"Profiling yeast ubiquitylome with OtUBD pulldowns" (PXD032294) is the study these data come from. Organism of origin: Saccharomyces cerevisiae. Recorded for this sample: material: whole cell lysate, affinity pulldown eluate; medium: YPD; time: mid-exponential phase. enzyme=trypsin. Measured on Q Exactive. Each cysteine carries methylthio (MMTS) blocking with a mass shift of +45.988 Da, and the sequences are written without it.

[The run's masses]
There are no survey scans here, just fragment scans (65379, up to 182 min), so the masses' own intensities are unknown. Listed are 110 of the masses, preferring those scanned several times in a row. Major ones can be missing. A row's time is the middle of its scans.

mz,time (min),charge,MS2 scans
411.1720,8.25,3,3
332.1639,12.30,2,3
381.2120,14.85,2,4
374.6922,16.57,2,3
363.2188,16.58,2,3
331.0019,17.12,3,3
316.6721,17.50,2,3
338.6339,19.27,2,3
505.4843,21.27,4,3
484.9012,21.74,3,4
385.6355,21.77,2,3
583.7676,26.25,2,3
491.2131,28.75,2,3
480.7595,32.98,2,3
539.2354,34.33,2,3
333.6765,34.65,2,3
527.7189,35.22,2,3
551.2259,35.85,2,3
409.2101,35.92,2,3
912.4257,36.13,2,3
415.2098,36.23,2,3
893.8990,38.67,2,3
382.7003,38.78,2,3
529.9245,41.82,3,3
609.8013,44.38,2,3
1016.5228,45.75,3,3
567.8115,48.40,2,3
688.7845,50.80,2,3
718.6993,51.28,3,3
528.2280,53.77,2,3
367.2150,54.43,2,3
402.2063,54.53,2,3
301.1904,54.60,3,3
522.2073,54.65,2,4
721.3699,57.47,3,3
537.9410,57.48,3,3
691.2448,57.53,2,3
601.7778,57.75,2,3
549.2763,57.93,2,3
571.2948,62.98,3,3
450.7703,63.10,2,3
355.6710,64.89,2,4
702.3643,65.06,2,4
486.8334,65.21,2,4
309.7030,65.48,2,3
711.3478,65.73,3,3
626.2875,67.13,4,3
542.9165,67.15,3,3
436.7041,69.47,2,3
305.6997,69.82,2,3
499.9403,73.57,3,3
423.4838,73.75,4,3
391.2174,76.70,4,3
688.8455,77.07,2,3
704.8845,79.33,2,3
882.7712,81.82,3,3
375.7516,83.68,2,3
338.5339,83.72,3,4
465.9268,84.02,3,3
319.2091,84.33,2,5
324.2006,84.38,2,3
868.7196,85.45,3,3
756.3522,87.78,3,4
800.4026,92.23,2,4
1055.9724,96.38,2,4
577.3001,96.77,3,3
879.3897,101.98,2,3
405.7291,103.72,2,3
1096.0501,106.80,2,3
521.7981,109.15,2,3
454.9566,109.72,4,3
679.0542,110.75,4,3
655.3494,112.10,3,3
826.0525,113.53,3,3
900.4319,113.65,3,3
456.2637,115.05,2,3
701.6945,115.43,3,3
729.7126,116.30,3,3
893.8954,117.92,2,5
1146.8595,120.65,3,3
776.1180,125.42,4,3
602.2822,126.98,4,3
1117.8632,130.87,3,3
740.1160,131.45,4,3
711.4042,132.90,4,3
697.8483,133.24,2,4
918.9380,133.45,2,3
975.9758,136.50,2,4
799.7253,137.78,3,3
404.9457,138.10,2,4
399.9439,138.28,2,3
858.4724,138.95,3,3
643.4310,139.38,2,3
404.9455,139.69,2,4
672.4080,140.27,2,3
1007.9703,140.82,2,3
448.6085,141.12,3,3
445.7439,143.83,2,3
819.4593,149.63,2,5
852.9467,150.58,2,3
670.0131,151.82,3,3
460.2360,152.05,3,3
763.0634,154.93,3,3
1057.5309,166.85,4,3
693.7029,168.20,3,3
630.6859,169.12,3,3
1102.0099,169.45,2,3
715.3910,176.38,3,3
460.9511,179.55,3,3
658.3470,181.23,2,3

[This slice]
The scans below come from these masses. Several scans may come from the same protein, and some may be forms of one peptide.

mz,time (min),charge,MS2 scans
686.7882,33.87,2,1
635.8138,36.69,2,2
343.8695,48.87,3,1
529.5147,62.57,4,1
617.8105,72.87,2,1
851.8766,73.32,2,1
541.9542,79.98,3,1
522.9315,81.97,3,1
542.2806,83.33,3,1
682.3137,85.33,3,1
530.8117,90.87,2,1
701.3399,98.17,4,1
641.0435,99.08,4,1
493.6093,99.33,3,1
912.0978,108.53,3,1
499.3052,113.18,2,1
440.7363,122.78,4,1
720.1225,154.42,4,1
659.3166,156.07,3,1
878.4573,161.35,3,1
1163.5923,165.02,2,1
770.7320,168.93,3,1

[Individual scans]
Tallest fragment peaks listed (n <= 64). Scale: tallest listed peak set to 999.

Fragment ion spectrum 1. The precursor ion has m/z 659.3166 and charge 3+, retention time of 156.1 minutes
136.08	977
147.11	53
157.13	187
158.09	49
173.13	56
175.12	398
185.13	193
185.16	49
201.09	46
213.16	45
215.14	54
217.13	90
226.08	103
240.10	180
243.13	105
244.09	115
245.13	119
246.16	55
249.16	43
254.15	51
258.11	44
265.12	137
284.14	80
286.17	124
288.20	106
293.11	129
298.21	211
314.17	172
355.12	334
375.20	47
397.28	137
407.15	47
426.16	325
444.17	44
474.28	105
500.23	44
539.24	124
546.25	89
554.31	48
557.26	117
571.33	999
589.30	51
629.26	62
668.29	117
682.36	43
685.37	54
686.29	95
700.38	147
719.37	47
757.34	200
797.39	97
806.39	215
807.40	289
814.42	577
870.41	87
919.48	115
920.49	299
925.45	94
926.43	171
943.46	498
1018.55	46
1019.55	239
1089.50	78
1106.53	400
Fragment assignments: 175.12: y1 +R, 288.20: y2 +I, 474.28: y3 +W, 571.33: y4 +P, 286.17: y4(2+), 700.38: y5 +E, 814.42: y6 +N, 943.46: y7 +E, 1106.53: y8 +Y, 258.11: b2 +EQ, 444.17: b4 +DA, 557.26: b5 +L, 686.29: b6 +E, 757.34: b7 +A, 158.09: y1-17, 554.31: y4-17, 682.36: y5-18, 797.39: y6-17, 925.45: y7-18, 926.43: y7-17, 1089.50: y8-17, 240.10: b2-18, 355.12: b3-18, 426.16: b4-18, 539.24: b5-18, 668.29: b6-18, 157.13: internal-AL-28, 185.13: internal-AL, 201.09: internal-EA, 215.14: internal-LE-28, 243.13: internal-LE, 244.09: internal-QD, 265.12: internal-YE-28, 284.14: internal-PW, 293.11: internal-YE, 314.17: internal-ALE, 407.15: internal-YEN, 136.08: immonium Y
Top hit: EQDALEALYENEPWIR - secure
Protein: Probable alpha-1,6-mannosyltransferase MNN10 (MNN10, P50108)

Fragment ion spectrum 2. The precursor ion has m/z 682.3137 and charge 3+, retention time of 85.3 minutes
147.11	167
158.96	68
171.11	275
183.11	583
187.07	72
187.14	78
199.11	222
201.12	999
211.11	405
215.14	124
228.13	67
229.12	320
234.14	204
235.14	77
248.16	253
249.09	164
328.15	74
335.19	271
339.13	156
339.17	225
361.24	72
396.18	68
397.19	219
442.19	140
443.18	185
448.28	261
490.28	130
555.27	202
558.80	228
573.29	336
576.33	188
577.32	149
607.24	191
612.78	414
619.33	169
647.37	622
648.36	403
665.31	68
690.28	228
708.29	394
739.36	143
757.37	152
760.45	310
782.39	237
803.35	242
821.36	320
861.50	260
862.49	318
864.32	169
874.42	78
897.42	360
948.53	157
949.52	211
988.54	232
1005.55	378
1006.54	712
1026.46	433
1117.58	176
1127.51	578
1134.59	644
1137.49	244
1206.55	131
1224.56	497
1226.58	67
Fragment assignments: 147.11: y1 +K, 248.16: y2 +T, 361.24: y3 +I, 490.28: y4 +E, 619.33: y5 +E, 782.39: y6 +Y, 897.42: y7 +D, 1026.46: y8 +E, 1127.51: y9 +T, 1224.56: y10 +P, 612.78: y10(2+), 249.09: b2 +TM[Oxidation], 607.24: b5 +KDD, 708.29: b6 +T, 821.36: b7 +I, 1206.55: y10-18, 690.28: b6-18, 757.37: b7-64, 803.35: b7-18, 328.15: internal-PTE, 443.18: internal-PTED
Top hit: TM[Oxidation]KDDTIPTEDYEEITK - secure
Protein: Uridine permease (FUI1, P38196)

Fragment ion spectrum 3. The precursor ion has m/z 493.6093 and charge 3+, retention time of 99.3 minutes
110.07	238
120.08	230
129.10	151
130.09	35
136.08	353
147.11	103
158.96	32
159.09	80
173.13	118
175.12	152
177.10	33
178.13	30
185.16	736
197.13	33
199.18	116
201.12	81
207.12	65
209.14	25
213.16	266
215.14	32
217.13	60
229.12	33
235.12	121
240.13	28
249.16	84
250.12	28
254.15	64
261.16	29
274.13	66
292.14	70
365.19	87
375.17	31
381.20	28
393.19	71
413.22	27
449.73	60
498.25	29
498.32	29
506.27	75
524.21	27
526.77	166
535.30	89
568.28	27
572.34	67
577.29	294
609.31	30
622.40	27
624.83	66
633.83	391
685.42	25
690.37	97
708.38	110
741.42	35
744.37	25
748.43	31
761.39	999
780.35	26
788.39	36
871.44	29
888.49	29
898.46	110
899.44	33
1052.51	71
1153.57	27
Fragment assignments: 175.12: y1 +R, 535.30: y4 +FNV, 761.39: y6 +PE, 381.20: y6(2+), 898.46: y7 +H, 449.73: y7(2+), 498.25: y8(2+) +P, 1052.51: y9 +G, 526.77: y9(2+), 1153.57: y10 +T, 577.29: y10(2+), 633.83: y11(2+) +L, 690.37: y12(2+) +L, 213.16: b2 +VL, 744.37: y6-17, 568.28: y10-18(2+), 624.83: y11-18(2+), 185.16: a2, 197.13: internal-LT-18, 207.12: internal-PH-28, 215.14: internal-LT, 235.12: internal-PH, 292.14: internal-GPH, 393.19: internal-TGPH, 110.07: immonium H, 120.08: immonium F
Top hit: VLLTGPHPEFNVR - secure
Protein: Biotin--protein ligase (BPL1, P48445)

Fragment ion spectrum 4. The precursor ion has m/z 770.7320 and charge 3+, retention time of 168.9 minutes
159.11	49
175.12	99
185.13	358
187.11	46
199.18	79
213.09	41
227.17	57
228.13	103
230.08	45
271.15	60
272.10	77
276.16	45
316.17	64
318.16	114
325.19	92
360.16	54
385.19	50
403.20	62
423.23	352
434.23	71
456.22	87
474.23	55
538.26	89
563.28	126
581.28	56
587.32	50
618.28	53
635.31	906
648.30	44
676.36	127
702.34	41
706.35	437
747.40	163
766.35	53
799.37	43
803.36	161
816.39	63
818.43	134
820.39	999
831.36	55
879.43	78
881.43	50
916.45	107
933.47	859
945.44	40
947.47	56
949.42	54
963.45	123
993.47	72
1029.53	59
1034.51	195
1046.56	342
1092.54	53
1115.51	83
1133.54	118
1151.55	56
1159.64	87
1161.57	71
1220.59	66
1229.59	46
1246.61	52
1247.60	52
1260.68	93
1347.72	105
Fragment assignments: 175.12: y1 +R, 276.16: y2 +T, 423.23: y3 +F, 538.26: y4 +D, 635.31: y5 +P, 318.16: y5(2+), 706.35: y6 +A, 820.39: y7 +N, 933.47: y8 +L, 1046.56: y9 +I, 1159.64: y10 +L, 1260.68: y11 +T, 1347.72: y12 +S, 185.13: b2 +AI, 316.17: b3 +M, 403.20: b4 +S, 474.23: b5 +A, 587.32: b6 +L, 702.34: b7 +D, 816.39: b8 +N, 963.45: b9 +F, 618.28: y5-17, 803.36: y7-17, 916.45: y8-17, 1029.53: y9-17, 385.19: b4-18, 456.22: b5-18, 945.44: b9-18, 1246.61: b12-18, 1247.60: b12-17, 199.18: internal-LI-28, 213.09: internal-PD, 227.17: internal-LI, 228.13: internal-LN, 230.08: internal-DN, 360.16: internal-PDF
Top hit: AIMSALDNFSTLILNAPDFTR - secure
Protein: Uridine permease (FUI1, P38196)

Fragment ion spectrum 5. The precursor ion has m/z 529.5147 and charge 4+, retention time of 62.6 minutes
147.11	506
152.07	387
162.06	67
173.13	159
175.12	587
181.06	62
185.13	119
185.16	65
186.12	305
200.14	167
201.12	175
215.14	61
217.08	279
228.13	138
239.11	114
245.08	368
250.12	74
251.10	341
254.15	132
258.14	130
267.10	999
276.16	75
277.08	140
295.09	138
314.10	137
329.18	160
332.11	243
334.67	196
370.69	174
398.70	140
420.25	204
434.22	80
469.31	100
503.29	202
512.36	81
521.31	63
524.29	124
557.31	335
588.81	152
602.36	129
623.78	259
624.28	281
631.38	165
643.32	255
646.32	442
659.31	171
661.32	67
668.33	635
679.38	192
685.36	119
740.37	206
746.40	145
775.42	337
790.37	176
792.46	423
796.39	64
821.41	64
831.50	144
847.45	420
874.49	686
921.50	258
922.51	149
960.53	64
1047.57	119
Fragment assignments: 147.11: y1 +K, 420.25: y4 +SSV, 557.31: y5 +H, 685.36: y6 +Q, 434.22: b3 +NYR, 668.33: b5 +PH, 334.67: b5(2+), 796.39: b6 +Q, 398.70: b6(2+), 623.78: b10(2+), 659.31: b11(2+) +A, 250.12: a2, 624.28: b10(2+) 13C
Top hit: NYRPHQFSTDALQHSSVK - secure
Protein: Pre-rRNA-processing protein ESF1 (ESF1, Q06344)

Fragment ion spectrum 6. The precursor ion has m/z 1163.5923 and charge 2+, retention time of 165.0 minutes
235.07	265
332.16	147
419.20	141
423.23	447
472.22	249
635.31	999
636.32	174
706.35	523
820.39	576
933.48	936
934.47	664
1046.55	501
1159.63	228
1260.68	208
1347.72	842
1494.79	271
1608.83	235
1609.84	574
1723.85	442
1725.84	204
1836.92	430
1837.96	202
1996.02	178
Against scan 4, this peptide measures about 16.00 Da heavier. Shared peaks include that scan's y5, y6, y7, y8, y9, y10, y11 and y12. Moved by the same mass: scan 4's b3 to 332.16, b4 to 419.20.
Fragment assignments: 423.23: y3 +FTR, 635.31: y5 +PD, 706.35: y6 +A, 820.39: y7 +N, 933.48: y8 +L, 1046.55: y9 +I, 1159.63: y10 +L, 1260.68: y11 +T, 1347.72: y12 +S, 1494.79: y13 +F, 1608.83: y14 +N, 1723.85: y15 +D, 1836.92: y16 +L, 332.16: b3 +AIM[Oxidation], 419.20: b4 +S, 472.22: b5-18, 235.07: internal-M[Oxidation]S
Top hit: AIM[Oxidation]SALDNFSTLILNAPDFTR - secure
Protein: Uridine permease (FUI1, P38196)

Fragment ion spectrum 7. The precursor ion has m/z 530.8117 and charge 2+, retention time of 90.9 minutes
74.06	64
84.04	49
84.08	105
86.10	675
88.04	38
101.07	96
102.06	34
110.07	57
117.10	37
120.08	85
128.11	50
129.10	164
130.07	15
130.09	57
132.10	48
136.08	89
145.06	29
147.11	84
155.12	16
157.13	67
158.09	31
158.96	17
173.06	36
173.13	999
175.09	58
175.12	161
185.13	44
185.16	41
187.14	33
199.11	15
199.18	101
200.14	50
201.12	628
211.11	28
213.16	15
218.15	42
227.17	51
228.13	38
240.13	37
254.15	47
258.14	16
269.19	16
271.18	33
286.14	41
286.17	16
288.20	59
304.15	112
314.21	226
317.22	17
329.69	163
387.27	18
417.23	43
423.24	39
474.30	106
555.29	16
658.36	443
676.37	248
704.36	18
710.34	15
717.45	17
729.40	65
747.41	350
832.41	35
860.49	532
Fragment assignments: 175.12: y1 +R, 288.20: y2 +I, 387.27: y3 +V, 474.30: y4 +S, 676.37: y5 +W[Oxidation], 747.41: y6 +A, 860.49: y7 +L, 201.12: b2 +TV, 314.21: b3 +L, 158.09: y1-17, 271.18: y2-17, 658.36: y5-18, 329.69: y5-18(2+), 729.40: y6-18, 74.06: a1, 173.13: a2, 157.13: internal-LA-28, 185.13: internal-LA, 185.16: internal-VL-28, 213.16: internal-VL, 86.10: immonium L/I
Top hit: TVLAW[Oxidation]SVIR - probable
Protein: Uridine permease (FUI1, P38196)

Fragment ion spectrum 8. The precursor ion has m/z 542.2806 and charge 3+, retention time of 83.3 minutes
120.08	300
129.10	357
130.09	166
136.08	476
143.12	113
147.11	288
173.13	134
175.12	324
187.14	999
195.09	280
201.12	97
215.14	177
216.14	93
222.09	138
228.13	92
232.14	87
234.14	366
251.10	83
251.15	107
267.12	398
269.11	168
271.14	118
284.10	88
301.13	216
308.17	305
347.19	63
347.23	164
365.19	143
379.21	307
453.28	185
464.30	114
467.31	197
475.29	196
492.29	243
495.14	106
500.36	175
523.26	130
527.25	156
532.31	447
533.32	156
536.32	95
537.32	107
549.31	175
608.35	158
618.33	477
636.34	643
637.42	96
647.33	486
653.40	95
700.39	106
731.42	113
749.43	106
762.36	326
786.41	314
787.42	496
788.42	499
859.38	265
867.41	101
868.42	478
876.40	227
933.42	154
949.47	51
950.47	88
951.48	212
Fragment assignments: 147.11: y1 +K, 234.14: y2 +S, 347.23: y3 +I, 475.29: y5 +GA, 532.31: y6 +G, 647.33: y7 +N[Deamidated], 762.36: y8 +D, 876.40: y9 +N, 195.09: b2 +GH, 308.17: b3 +L, 379.21: b4 +A, 492.29: b5 +L, 549.31: b6 +G, 636.34: b7 +S, 749.43: b8 +L, 129.10: y1-18, 130.09: y1-17, 216.14: y2-18, 201.12: y4-17(2+), 859.38: y9-17, 618.33: b7-18, 731.42: b8-18, 464.30: a5, 608.35: a7
Top hit: GHLALGSLNDN[Deamidated]GGAISK - secure
Protein: Uridine permease (FUI1, P38196)

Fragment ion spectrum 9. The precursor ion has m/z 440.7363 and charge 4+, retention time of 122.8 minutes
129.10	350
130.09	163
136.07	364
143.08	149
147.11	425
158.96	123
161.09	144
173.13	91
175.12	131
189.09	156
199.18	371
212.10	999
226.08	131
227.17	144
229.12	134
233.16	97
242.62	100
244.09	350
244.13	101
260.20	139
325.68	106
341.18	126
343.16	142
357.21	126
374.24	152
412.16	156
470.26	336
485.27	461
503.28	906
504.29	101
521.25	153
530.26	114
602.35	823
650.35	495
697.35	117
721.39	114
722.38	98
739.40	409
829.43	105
Fragment assignments: 147.11: y1 +K, 260.20: y2 +L, 374.24: y3 +N, 503.28: y4 +E, 602.35: y5 +V, 189.09: b2 +ST, 829.43: b7, 530.26: b9(2+) +ET, 129.10: y1-18, 130.09: y1-17, 357.21: y3-17, 485.27: y4-18, 521.25: b9-18(2+), 161.09: a2, 343.16: internal-VEN
Top hit: STDKHFLETVVENLK - secure
Protein: Biotin--protein ligase (BPL1, P48445)

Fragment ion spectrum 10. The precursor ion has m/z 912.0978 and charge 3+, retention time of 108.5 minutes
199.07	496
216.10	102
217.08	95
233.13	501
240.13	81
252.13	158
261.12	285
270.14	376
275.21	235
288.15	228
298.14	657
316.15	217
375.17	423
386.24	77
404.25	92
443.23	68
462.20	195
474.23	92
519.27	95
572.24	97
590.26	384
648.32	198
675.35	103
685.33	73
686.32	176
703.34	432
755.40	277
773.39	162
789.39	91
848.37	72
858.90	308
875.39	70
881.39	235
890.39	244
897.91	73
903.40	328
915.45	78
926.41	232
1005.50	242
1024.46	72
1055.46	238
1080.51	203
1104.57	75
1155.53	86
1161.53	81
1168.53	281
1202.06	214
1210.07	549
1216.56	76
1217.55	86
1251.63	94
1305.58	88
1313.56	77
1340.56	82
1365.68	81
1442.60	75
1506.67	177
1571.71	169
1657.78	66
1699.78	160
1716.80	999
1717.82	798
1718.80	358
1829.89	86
Fragment assignments: 275.21: y2 +KK, 404.25: y3 +E, 519.27: y4 +D, 648.32: y5 +E, 926.41: y7 +YD, 1055.46: y8 +E, 1168.53: y9 +L, 1305.58: y10 +H, 1506.67: y12 +SN, 1716.80: y14 +PI, 858.90: y14(2+), 1829.89: y15 +L, 915.45: y15(2+), 1161.53: y19(2+), 1210.07: y20(2+) +P, 217.08: b2 +[Acetyl]-SS, 316.15: b3 +V, 386.24: y3-18, 1699.78: y14-17, 199.07: b2-18, 298.14: b3-18, 288.15: a3, 216.10: internal-SQ, 233.13: internal-PY-28, 261.12: internal-PY, 375.17: internal-PYN, 443.23: internal-NSQL, 462.20: internal-PYNS, 474.23: internal-VPYN, 590.26: internal-PYNSQ
Top hit: [Acetyl]-SSVPYNSQLPISNHLEYDEDEKK - secure
Protein: Probable alpha-1,6-mannosyltransferase MNN10 (MNN10, P50108)

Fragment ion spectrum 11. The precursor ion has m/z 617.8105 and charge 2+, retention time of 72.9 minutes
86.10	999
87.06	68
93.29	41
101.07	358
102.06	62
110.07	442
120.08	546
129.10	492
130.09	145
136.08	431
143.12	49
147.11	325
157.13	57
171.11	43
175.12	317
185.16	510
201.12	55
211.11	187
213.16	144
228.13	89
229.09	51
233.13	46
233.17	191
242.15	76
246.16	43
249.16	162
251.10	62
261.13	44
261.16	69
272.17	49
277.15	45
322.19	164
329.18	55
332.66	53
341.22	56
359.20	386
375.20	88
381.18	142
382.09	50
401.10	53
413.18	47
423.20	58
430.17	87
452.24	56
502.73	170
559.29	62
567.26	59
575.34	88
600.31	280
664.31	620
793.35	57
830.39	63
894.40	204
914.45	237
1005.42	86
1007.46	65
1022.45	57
Fragment assignments: 147.11: y1 +K, 381.18: y3 +M[Oxidation]S, 567.26: y4 +W, 664.31: y5 +P, 332.66: y5(2+), 793.35: y6 +E, 894.40: y7 +T, 1022.45: y8 +Q, 213.16: b2 +VL, 341.22: b3 +Q, 129.10: y1-18, 130.09: y1-17, 600.31: y5-64, 1005.42: y8-17, 502.73: y8-18(2+), 185.16: a2, 413.18: internal-EPW, 86.10: immonium L/I, 101.07: immonium Q, 102.06: immonium E
Top hit: VLQTEPWM[Oxidation]SK - secure
Protein: Biotin--protein ligase (BPL1, P48445)

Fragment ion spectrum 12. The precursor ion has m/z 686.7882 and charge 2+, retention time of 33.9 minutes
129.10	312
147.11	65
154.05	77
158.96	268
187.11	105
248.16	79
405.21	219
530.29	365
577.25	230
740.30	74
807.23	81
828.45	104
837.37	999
Fragment assignments: 147.11: y1 +K, 405.21: y4 +GSN, 577.25: y6 +GD, 837.37: y8 +PY, 187.11: b2 +VS, 129.10: y1-18
Top hit: VSDSM[Oxidation]PYGDGSNK - probable
Protein: Ubiquitin carboxyl-terminal hydrolase 13 (UBP13, P38187)

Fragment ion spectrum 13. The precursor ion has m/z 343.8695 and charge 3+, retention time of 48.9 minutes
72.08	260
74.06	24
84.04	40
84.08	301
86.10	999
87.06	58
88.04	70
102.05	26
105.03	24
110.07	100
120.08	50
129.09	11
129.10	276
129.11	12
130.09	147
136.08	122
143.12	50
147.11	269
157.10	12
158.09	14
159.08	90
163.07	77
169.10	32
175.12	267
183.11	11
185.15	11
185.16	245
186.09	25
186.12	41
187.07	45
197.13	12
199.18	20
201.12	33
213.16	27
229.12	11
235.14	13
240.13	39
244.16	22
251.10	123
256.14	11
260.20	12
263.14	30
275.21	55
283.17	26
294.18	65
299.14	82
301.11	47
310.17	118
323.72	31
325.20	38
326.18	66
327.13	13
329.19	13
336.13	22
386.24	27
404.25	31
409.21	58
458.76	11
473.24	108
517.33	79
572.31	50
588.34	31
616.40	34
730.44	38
Fragment assignments: 147.11: y1 +K, 74.06: y1(2+), 275.21: y2 +K, 404.25: y3 +E, 517.33: y4 +I, 616.40: y5 +V, 730.44: y6 +N, 458.76: y8(2+) +DA, 229.12: b2 +ID, 129.10: y1-18, 130.09: y1-17, 386.24: y3-18, 201.12: a2, 301.11: internal-DAN, 72.08: immonium V, 84.04: immonium E-18, 84.08: immonium K-17, 86.10: immonium L/I, 87.06: immonium N, 88.04: immonium D, 102.05: immonium E
Top hit: IDANVIEKK - secure
Protein: Uridine permease (FUI1, P38196)

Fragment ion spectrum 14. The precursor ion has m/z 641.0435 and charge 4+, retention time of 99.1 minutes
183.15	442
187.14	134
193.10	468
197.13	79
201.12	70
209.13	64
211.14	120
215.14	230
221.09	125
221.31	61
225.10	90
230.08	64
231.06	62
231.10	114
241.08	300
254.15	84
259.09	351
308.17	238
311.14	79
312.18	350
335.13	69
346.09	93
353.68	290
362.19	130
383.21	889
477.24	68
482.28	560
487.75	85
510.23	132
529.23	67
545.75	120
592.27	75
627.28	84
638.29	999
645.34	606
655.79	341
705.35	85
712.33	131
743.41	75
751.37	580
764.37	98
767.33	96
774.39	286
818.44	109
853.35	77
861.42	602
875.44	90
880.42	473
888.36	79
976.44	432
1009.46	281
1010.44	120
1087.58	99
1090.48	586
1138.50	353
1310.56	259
Fragment assignments: 312.18: y2 +HR, 383.21: y3 +A, 482.28: y4 +V, 645.34: y5 +Y, 774.39: y6 +E, 861.42: y7 +S, 976.44: y8 +D, 1090.48: y9 +N, 545.75: y9(2+), 627.28: y10(2+) +Y, 1310.56: y11 +G, 655.79: y11(2+), 712.33: y12(2+) +L, 308.17: b3 +GLH, 510.23: b5 +SD, 638.29: b6 +Q, 751.37: b7 +I, 880.42: b8 +E, 1009.46: b9 +E, 1138.50: b10 +E, 311.14: b6-17(2+), 193.10: internal-GY-28, 221.09: internal-GY, 225.10: internal-HS, 230.08: internal-ND, 231.10: internal-EE-28, 241.08: internal-EE-18, 259.09: internal-EE, 335.13: internal-GYN
Top hit: GLHSDQIEEELGYNDSEYVAHR - secure
Protein: Glutamate 5-kinase (PRO1, P32264)

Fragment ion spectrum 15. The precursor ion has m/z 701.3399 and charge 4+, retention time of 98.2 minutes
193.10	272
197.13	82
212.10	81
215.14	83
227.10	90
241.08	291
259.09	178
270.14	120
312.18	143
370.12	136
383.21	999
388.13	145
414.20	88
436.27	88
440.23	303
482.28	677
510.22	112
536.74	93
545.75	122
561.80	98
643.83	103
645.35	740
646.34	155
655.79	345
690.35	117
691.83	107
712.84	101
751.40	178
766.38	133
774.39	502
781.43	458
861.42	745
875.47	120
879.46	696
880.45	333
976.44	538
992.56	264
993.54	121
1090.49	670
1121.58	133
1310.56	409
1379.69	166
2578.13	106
Compared with scan 14, this peptide measures about 241.19 Da heavier. Shared peaks include that scan's y5, y6, y7, y8, y9, y9(2+), y11 and y11(2+). Shifted by that mass: that scan's b6 to 879.46 (b8 here), b7 to 992.56 (b9 here), b8 to 1121.58 (b10 here), b10 to 1379.69 (b12 here).
Fragment assignments: 312.18: y2 +HR, 383.21: y3 +A, 482.28: y4 +V, 645.35: y5 +Y, 774.39: y6 +E, 861.42: y7 +S, 976.44: y8 +D, 1090.49: y9 +N, 545.75: y9(2+), 1310.56: y11 +GY, 655.79: y11(2+), 751.40: b7, 879.46: b8 +Q, 440.23: b8(2+), 992.56: b9 +I, 1121.58: b10 +E, 1379.69: b12 +EE, 690.35: b12(2+), 536.74: y9-18(2+), 766.38: b14-18(2+), 241.08: internal-EE-18, 259.09: internal-EE, 370.12: internal-EEE-18, 388.13: internal-EEE, 436.27: internal-KGLH
Top hit: IKGLHSDQIEEELGYNDSEYVAHR - secure
Protein: Glutamate 5-kinase (PRO1, P32264)

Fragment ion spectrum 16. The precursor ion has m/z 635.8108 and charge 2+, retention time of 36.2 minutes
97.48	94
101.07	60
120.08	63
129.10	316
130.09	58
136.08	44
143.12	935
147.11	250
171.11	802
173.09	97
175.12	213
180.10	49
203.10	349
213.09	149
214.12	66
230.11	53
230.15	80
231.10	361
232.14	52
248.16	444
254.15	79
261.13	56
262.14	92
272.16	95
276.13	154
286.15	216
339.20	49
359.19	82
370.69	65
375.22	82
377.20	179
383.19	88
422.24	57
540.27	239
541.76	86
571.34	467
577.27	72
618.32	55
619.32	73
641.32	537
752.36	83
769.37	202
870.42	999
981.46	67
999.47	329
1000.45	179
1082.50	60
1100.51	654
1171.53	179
Fragment assignments: 147.11: y1 +K, 248.16: y2 +T, 377.20: y3 +E, 540.27: y4 +Y, 641.32: y5 +T, 769.37: y6 +Q, 870.42: y7 +T, 999.47: y8 +E, 1100.51: y9 +T, 171.11: b2 +VA, 272.16: b3 +T, 129.10: y1-18, 130.09: y1-17, 230.15: y2-18, 359.19: y3-18, 981.46: y8-18, 1082.50: y9-18, 541.76: y9-18(2+), 577.27: y10-18(2+), 254.15: b3-18, 383.19: b4-18, 143.12: a2, 173.09: internal-AT, 203.10: internal-TE-28, 213.09: internal-TE-18, 230.11: internal-TQ, 231.10: internal-TE, 101.07: immonium Q, 136.08: immonium Y
Top hit: VATETQTYETK - secure
Protein: Signal transduction protein MDG1 (MDG1, P53885)

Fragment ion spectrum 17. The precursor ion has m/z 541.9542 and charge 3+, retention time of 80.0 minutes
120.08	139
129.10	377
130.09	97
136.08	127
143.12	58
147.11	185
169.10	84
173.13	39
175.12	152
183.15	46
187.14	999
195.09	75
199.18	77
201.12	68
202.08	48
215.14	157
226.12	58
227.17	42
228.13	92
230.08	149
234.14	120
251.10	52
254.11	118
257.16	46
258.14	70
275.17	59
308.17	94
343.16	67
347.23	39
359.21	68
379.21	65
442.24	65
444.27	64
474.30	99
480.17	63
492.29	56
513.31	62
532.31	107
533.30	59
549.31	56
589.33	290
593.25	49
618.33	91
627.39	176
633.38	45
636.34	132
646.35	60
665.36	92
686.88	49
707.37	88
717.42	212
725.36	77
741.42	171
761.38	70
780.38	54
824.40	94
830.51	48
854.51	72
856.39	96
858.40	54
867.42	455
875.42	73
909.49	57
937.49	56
Compared with scan 8, the neutral mass is about 0.98 Da lighter. Recurring here: scan 8's b4, b5, b6, b7, y1, y2, y3 and y6. Shifted by that mass: that scan's y7 to 646.35, y8 to 761.38, y9 to 875.42.
Fragment assignments: 147.11: y1 +K, 234.14: y2 +S, 347.23: y3 +I, 532.31: y6 +GGA, 646.35: y7 +N, 761.38: y8 +D, 875.42: y9 +N, 195.09: b2 +GH, 308.17: b3 +L, 379.21: b4 +A, 492.29: b5 +L, 549.31: b6 +G, 636.34: b7 +S, 129.10: y1-18, 130.09: y1-17, 201.12: y4-17(2+), 258.14: y6-17(2+), 858.40: y9-17, 618.33: b7-18, 343.16: internal-LND
Top hit: GHLALGSLNDNGGAISK - secure
Protein: Uridine permease (FUI1, P38196)

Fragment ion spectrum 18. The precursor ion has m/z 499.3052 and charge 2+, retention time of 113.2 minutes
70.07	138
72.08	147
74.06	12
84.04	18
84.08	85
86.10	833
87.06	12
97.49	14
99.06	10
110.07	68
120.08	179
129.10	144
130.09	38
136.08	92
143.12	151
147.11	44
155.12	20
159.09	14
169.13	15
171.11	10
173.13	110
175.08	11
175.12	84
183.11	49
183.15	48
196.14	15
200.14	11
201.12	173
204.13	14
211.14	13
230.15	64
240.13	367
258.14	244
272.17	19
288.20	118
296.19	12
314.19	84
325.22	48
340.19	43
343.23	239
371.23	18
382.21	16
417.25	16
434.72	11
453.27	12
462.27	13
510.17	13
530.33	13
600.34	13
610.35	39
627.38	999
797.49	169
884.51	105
Fragment assignments: 175.12: y1 +R, 288.20: y2 +L, 417.25: y3 +E, 530.33: y4 +I, 627.38: y5 +P, 314.19: y5(2+), 797.49: y7 +GI, 884.51: y8 +S, 201.12: b2 +LS, 258.14: b3 +G, 371.23: b4 +I, 610.35: y5-17, 183.11: b2-18, 240.13: b3-18, 173.13: a2, 230.15: a3, 343.23: a4, 143.12: internal-GI-28, 171.11: internal-GI, 183.15: internal-IP-28, 211.14: internal-IP, 340.19: internal-PIE, 453.27: internal-IPIE, 70.07: immonium P, 84.04: immonium E-18, 86.10: immonium L/I
Top hit: LSGIPIELR - secure
Protein: Calcium permeable stress-gated cation channel 1 (CSC1, Q06538)

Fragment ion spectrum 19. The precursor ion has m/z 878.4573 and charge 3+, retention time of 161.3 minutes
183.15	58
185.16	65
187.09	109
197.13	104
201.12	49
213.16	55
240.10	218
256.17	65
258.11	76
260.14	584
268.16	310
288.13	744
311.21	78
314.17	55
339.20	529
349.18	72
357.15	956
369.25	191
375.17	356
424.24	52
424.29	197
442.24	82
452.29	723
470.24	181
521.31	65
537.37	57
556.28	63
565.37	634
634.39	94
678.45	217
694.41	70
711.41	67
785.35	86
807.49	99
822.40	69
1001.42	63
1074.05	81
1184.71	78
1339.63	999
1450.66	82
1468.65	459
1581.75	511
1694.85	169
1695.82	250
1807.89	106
Fragment assignments: 442.24: y4, 556.28: y5 +N, 785.35: y8 +GGD, 1001.42: y10 +SE, 1339.63: y13 +PIQ, 1468.65: y14 +E, 1581.75: y15 +I, 1694.85: y16 +I, 1807.89: y17 +L, 288.13: b2 +TW, 375.17: b3 +S, 424.24: y4-18, 1450.66: y14-18, 357.15: b3-18, 470.24: b4-18, 260.14: a2, 197.13: internal-PV, 201.12: internal-SI, 256.17: internal-AAL, 268.16: internal-PVA, 339.20: internal-PIQ, 369.25: internal-AALI, 452.29: internal-PVAAL, 565.37: internal-PVAALI
Top hit: TWSIPVAALIIEPIQSEGGDNHASK - probable
Protein: 4-aminobutyrate aminotransferase (UGA1, P17649)

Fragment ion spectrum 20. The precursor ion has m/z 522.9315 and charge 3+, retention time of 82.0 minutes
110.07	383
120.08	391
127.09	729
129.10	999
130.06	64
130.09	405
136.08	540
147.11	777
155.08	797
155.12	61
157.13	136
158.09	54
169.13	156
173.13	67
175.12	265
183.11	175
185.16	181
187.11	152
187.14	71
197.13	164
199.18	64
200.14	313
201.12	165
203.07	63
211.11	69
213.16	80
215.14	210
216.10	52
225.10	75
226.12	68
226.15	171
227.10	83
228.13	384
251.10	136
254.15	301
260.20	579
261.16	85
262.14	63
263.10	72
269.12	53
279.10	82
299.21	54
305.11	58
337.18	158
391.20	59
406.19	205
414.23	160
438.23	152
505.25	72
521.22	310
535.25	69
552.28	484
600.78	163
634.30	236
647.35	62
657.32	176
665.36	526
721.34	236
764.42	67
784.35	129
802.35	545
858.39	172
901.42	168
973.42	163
Fragment assignments: 147.11: y1 +K, 262.14: y2 +D, 406.19: y4 +GS, 521.22: y5 +N[Deamidated], 634.30: y6 +L, 721.34: y7 +S, 858.39: y8 +H, 973.42: y9 +D, 600.78: y11(2+) +NI, 657.32: y12(2+) +L, 155.08: b2 +GP, 254.15: b3 +V, 129.10: y1-18, 130.09: y1-17, 127.09: a2, 226.15: a3, 110.07: immonium H
Top hit: GPVLNIDHSLN[Deamidated]GSDK - secure
Protein: Ubiquitin carboxyl-terminal hydrolase 13 (UBP13, P38187)

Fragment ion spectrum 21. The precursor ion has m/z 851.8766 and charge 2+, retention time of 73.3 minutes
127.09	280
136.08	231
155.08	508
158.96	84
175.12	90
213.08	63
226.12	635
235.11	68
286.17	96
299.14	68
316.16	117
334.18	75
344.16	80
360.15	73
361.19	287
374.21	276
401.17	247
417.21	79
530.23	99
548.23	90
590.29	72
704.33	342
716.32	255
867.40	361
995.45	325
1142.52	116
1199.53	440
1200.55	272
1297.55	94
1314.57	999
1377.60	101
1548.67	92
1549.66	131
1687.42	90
Fragment assignments: -
Top hit: none found

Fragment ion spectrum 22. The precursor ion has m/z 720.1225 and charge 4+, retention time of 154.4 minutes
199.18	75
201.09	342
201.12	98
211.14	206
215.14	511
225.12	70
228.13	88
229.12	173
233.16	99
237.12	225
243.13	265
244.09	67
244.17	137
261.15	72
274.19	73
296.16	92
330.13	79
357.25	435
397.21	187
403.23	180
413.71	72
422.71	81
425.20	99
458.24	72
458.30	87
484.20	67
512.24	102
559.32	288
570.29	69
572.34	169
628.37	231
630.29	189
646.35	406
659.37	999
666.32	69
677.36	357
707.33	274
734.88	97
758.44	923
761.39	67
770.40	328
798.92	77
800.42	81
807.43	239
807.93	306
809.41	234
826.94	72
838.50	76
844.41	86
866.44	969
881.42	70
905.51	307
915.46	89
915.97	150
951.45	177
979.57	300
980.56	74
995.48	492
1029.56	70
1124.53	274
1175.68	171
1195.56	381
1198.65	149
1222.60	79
Fragment assignments: 357.25: y3 +PIK, 458.30: y4 +T, 572.34: y5 +N, 659.37: y6 +S, 758.44: y7 +V, 905.51: y8 +F, 1222.60: y11 +DDS, 628.37: b5, 838.50: b7 +PI, 570.29: b10(2+) +ADD, 734.88: b13(2+) +LDT, 770.40: b14(2+) +A, 826.94: b15(2+) +I, 761.39: b14-18(2+), 397.21: internal-PIAD, 512.24: internal-PIADD
Top hit: KKEELPIADDLDTAIDDSFVSNTPIK with an M+3 precursor - probable
Protein: Ubiquitin carboxyl-terminal hydrolase 13 (UBP13, P38187)

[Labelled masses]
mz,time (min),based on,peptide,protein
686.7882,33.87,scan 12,VSDSM[Oxidation]PYGDGSNK,UBP13
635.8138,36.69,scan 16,VATETQTYETK,MDG1
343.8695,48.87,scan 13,IDANVIEKK,FUI1
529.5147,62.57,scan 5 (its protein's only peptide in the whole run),NYRPHQFSTDALQHSSVK,ESF1 (rests on one peptide)
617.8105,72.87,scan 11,VLQTEPWM[Oxidation]SK,BPL1
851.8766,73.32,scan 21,no label,-
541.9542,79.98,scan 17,GHLALGSLNDNGGAISK,FUI1
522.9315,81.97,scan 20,GPVLNIDHSLN[Deamidated]GSDK,UBP13
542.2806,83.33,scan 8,GHLALGSLNDN[Deamidated]GGAISK,FUI1
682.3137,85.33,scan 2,TM[Oxidation]KDDTIPTEDYEEITK,FUI1
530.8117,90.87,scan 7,TVLAW[Oxidation]SVIR,FUI1
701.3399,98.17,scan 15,IKGLHSDQIEEELGYNDSEYVAHR,PRO1
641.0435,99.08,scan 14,GLHSDQIEEELGYNDSEYVAHR,PRO1
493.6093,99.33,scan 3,VLLTGPHPEFNVR,BPL1
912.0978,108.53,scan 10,[Acetyl]-SSVPYNSQLPISNHLEYDEDEKK,MNN10
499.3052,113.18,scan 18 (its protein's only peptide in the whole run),LSGIPIELR,CSC1 (rests on one peptide)
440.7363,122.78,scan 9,STDKHFLETVVENLK,BPL1
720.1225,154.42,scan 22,KKEELPIADDLDTAIDDSFVSNTPIK with an M+3 precursor,UBP13
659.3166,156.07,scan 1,EQDALEALYENEPWIR,MNN10
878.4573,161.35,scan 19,TWSIPVAALIIEPIQSEGGDNHASK,UGA1
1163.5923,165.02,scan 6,AIM[Oxidation]SALDNFSTLILNAPDFTR,FUI1
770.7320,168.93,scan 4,AIMSALDNFSTLILNAPDFTR,FUI1

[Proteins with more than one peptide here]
- Scans 1 and 10: 2 peptides of Probable alpha-1,6-mannosyltransferase MNN10 (MNN10, P50108). These scans cover residues 2-24 and 303-318 of its 393 residues.
- Scans 2, 4, 6, 7, 8, 13 and 17: 5 peptides of Uridine permease (FUI1, P38196). These scans cover residues 14-30, 44-52 and 309-355 of its 639 residues.
- Scans 3, 9 and 11: 3 peptides of Biotin--protein ligase (BPL1, P48445). These scans cover residues 40-49, 209-221 and 226-240 of its 690 residues.
- Scans 12, 20 and 22: 3 peptides of Ubiquitin carboxyl-terminal hydrolase 13 (UBP13, P38187). These scans cover residues 126-138, 372-386 and 708-733 of its 747 residues.
- Scans 14 and 15: 2 peptides of Glutamate 5-kinase (PRO1, P32264). These scans cover residues 397-420 of its 428 residues.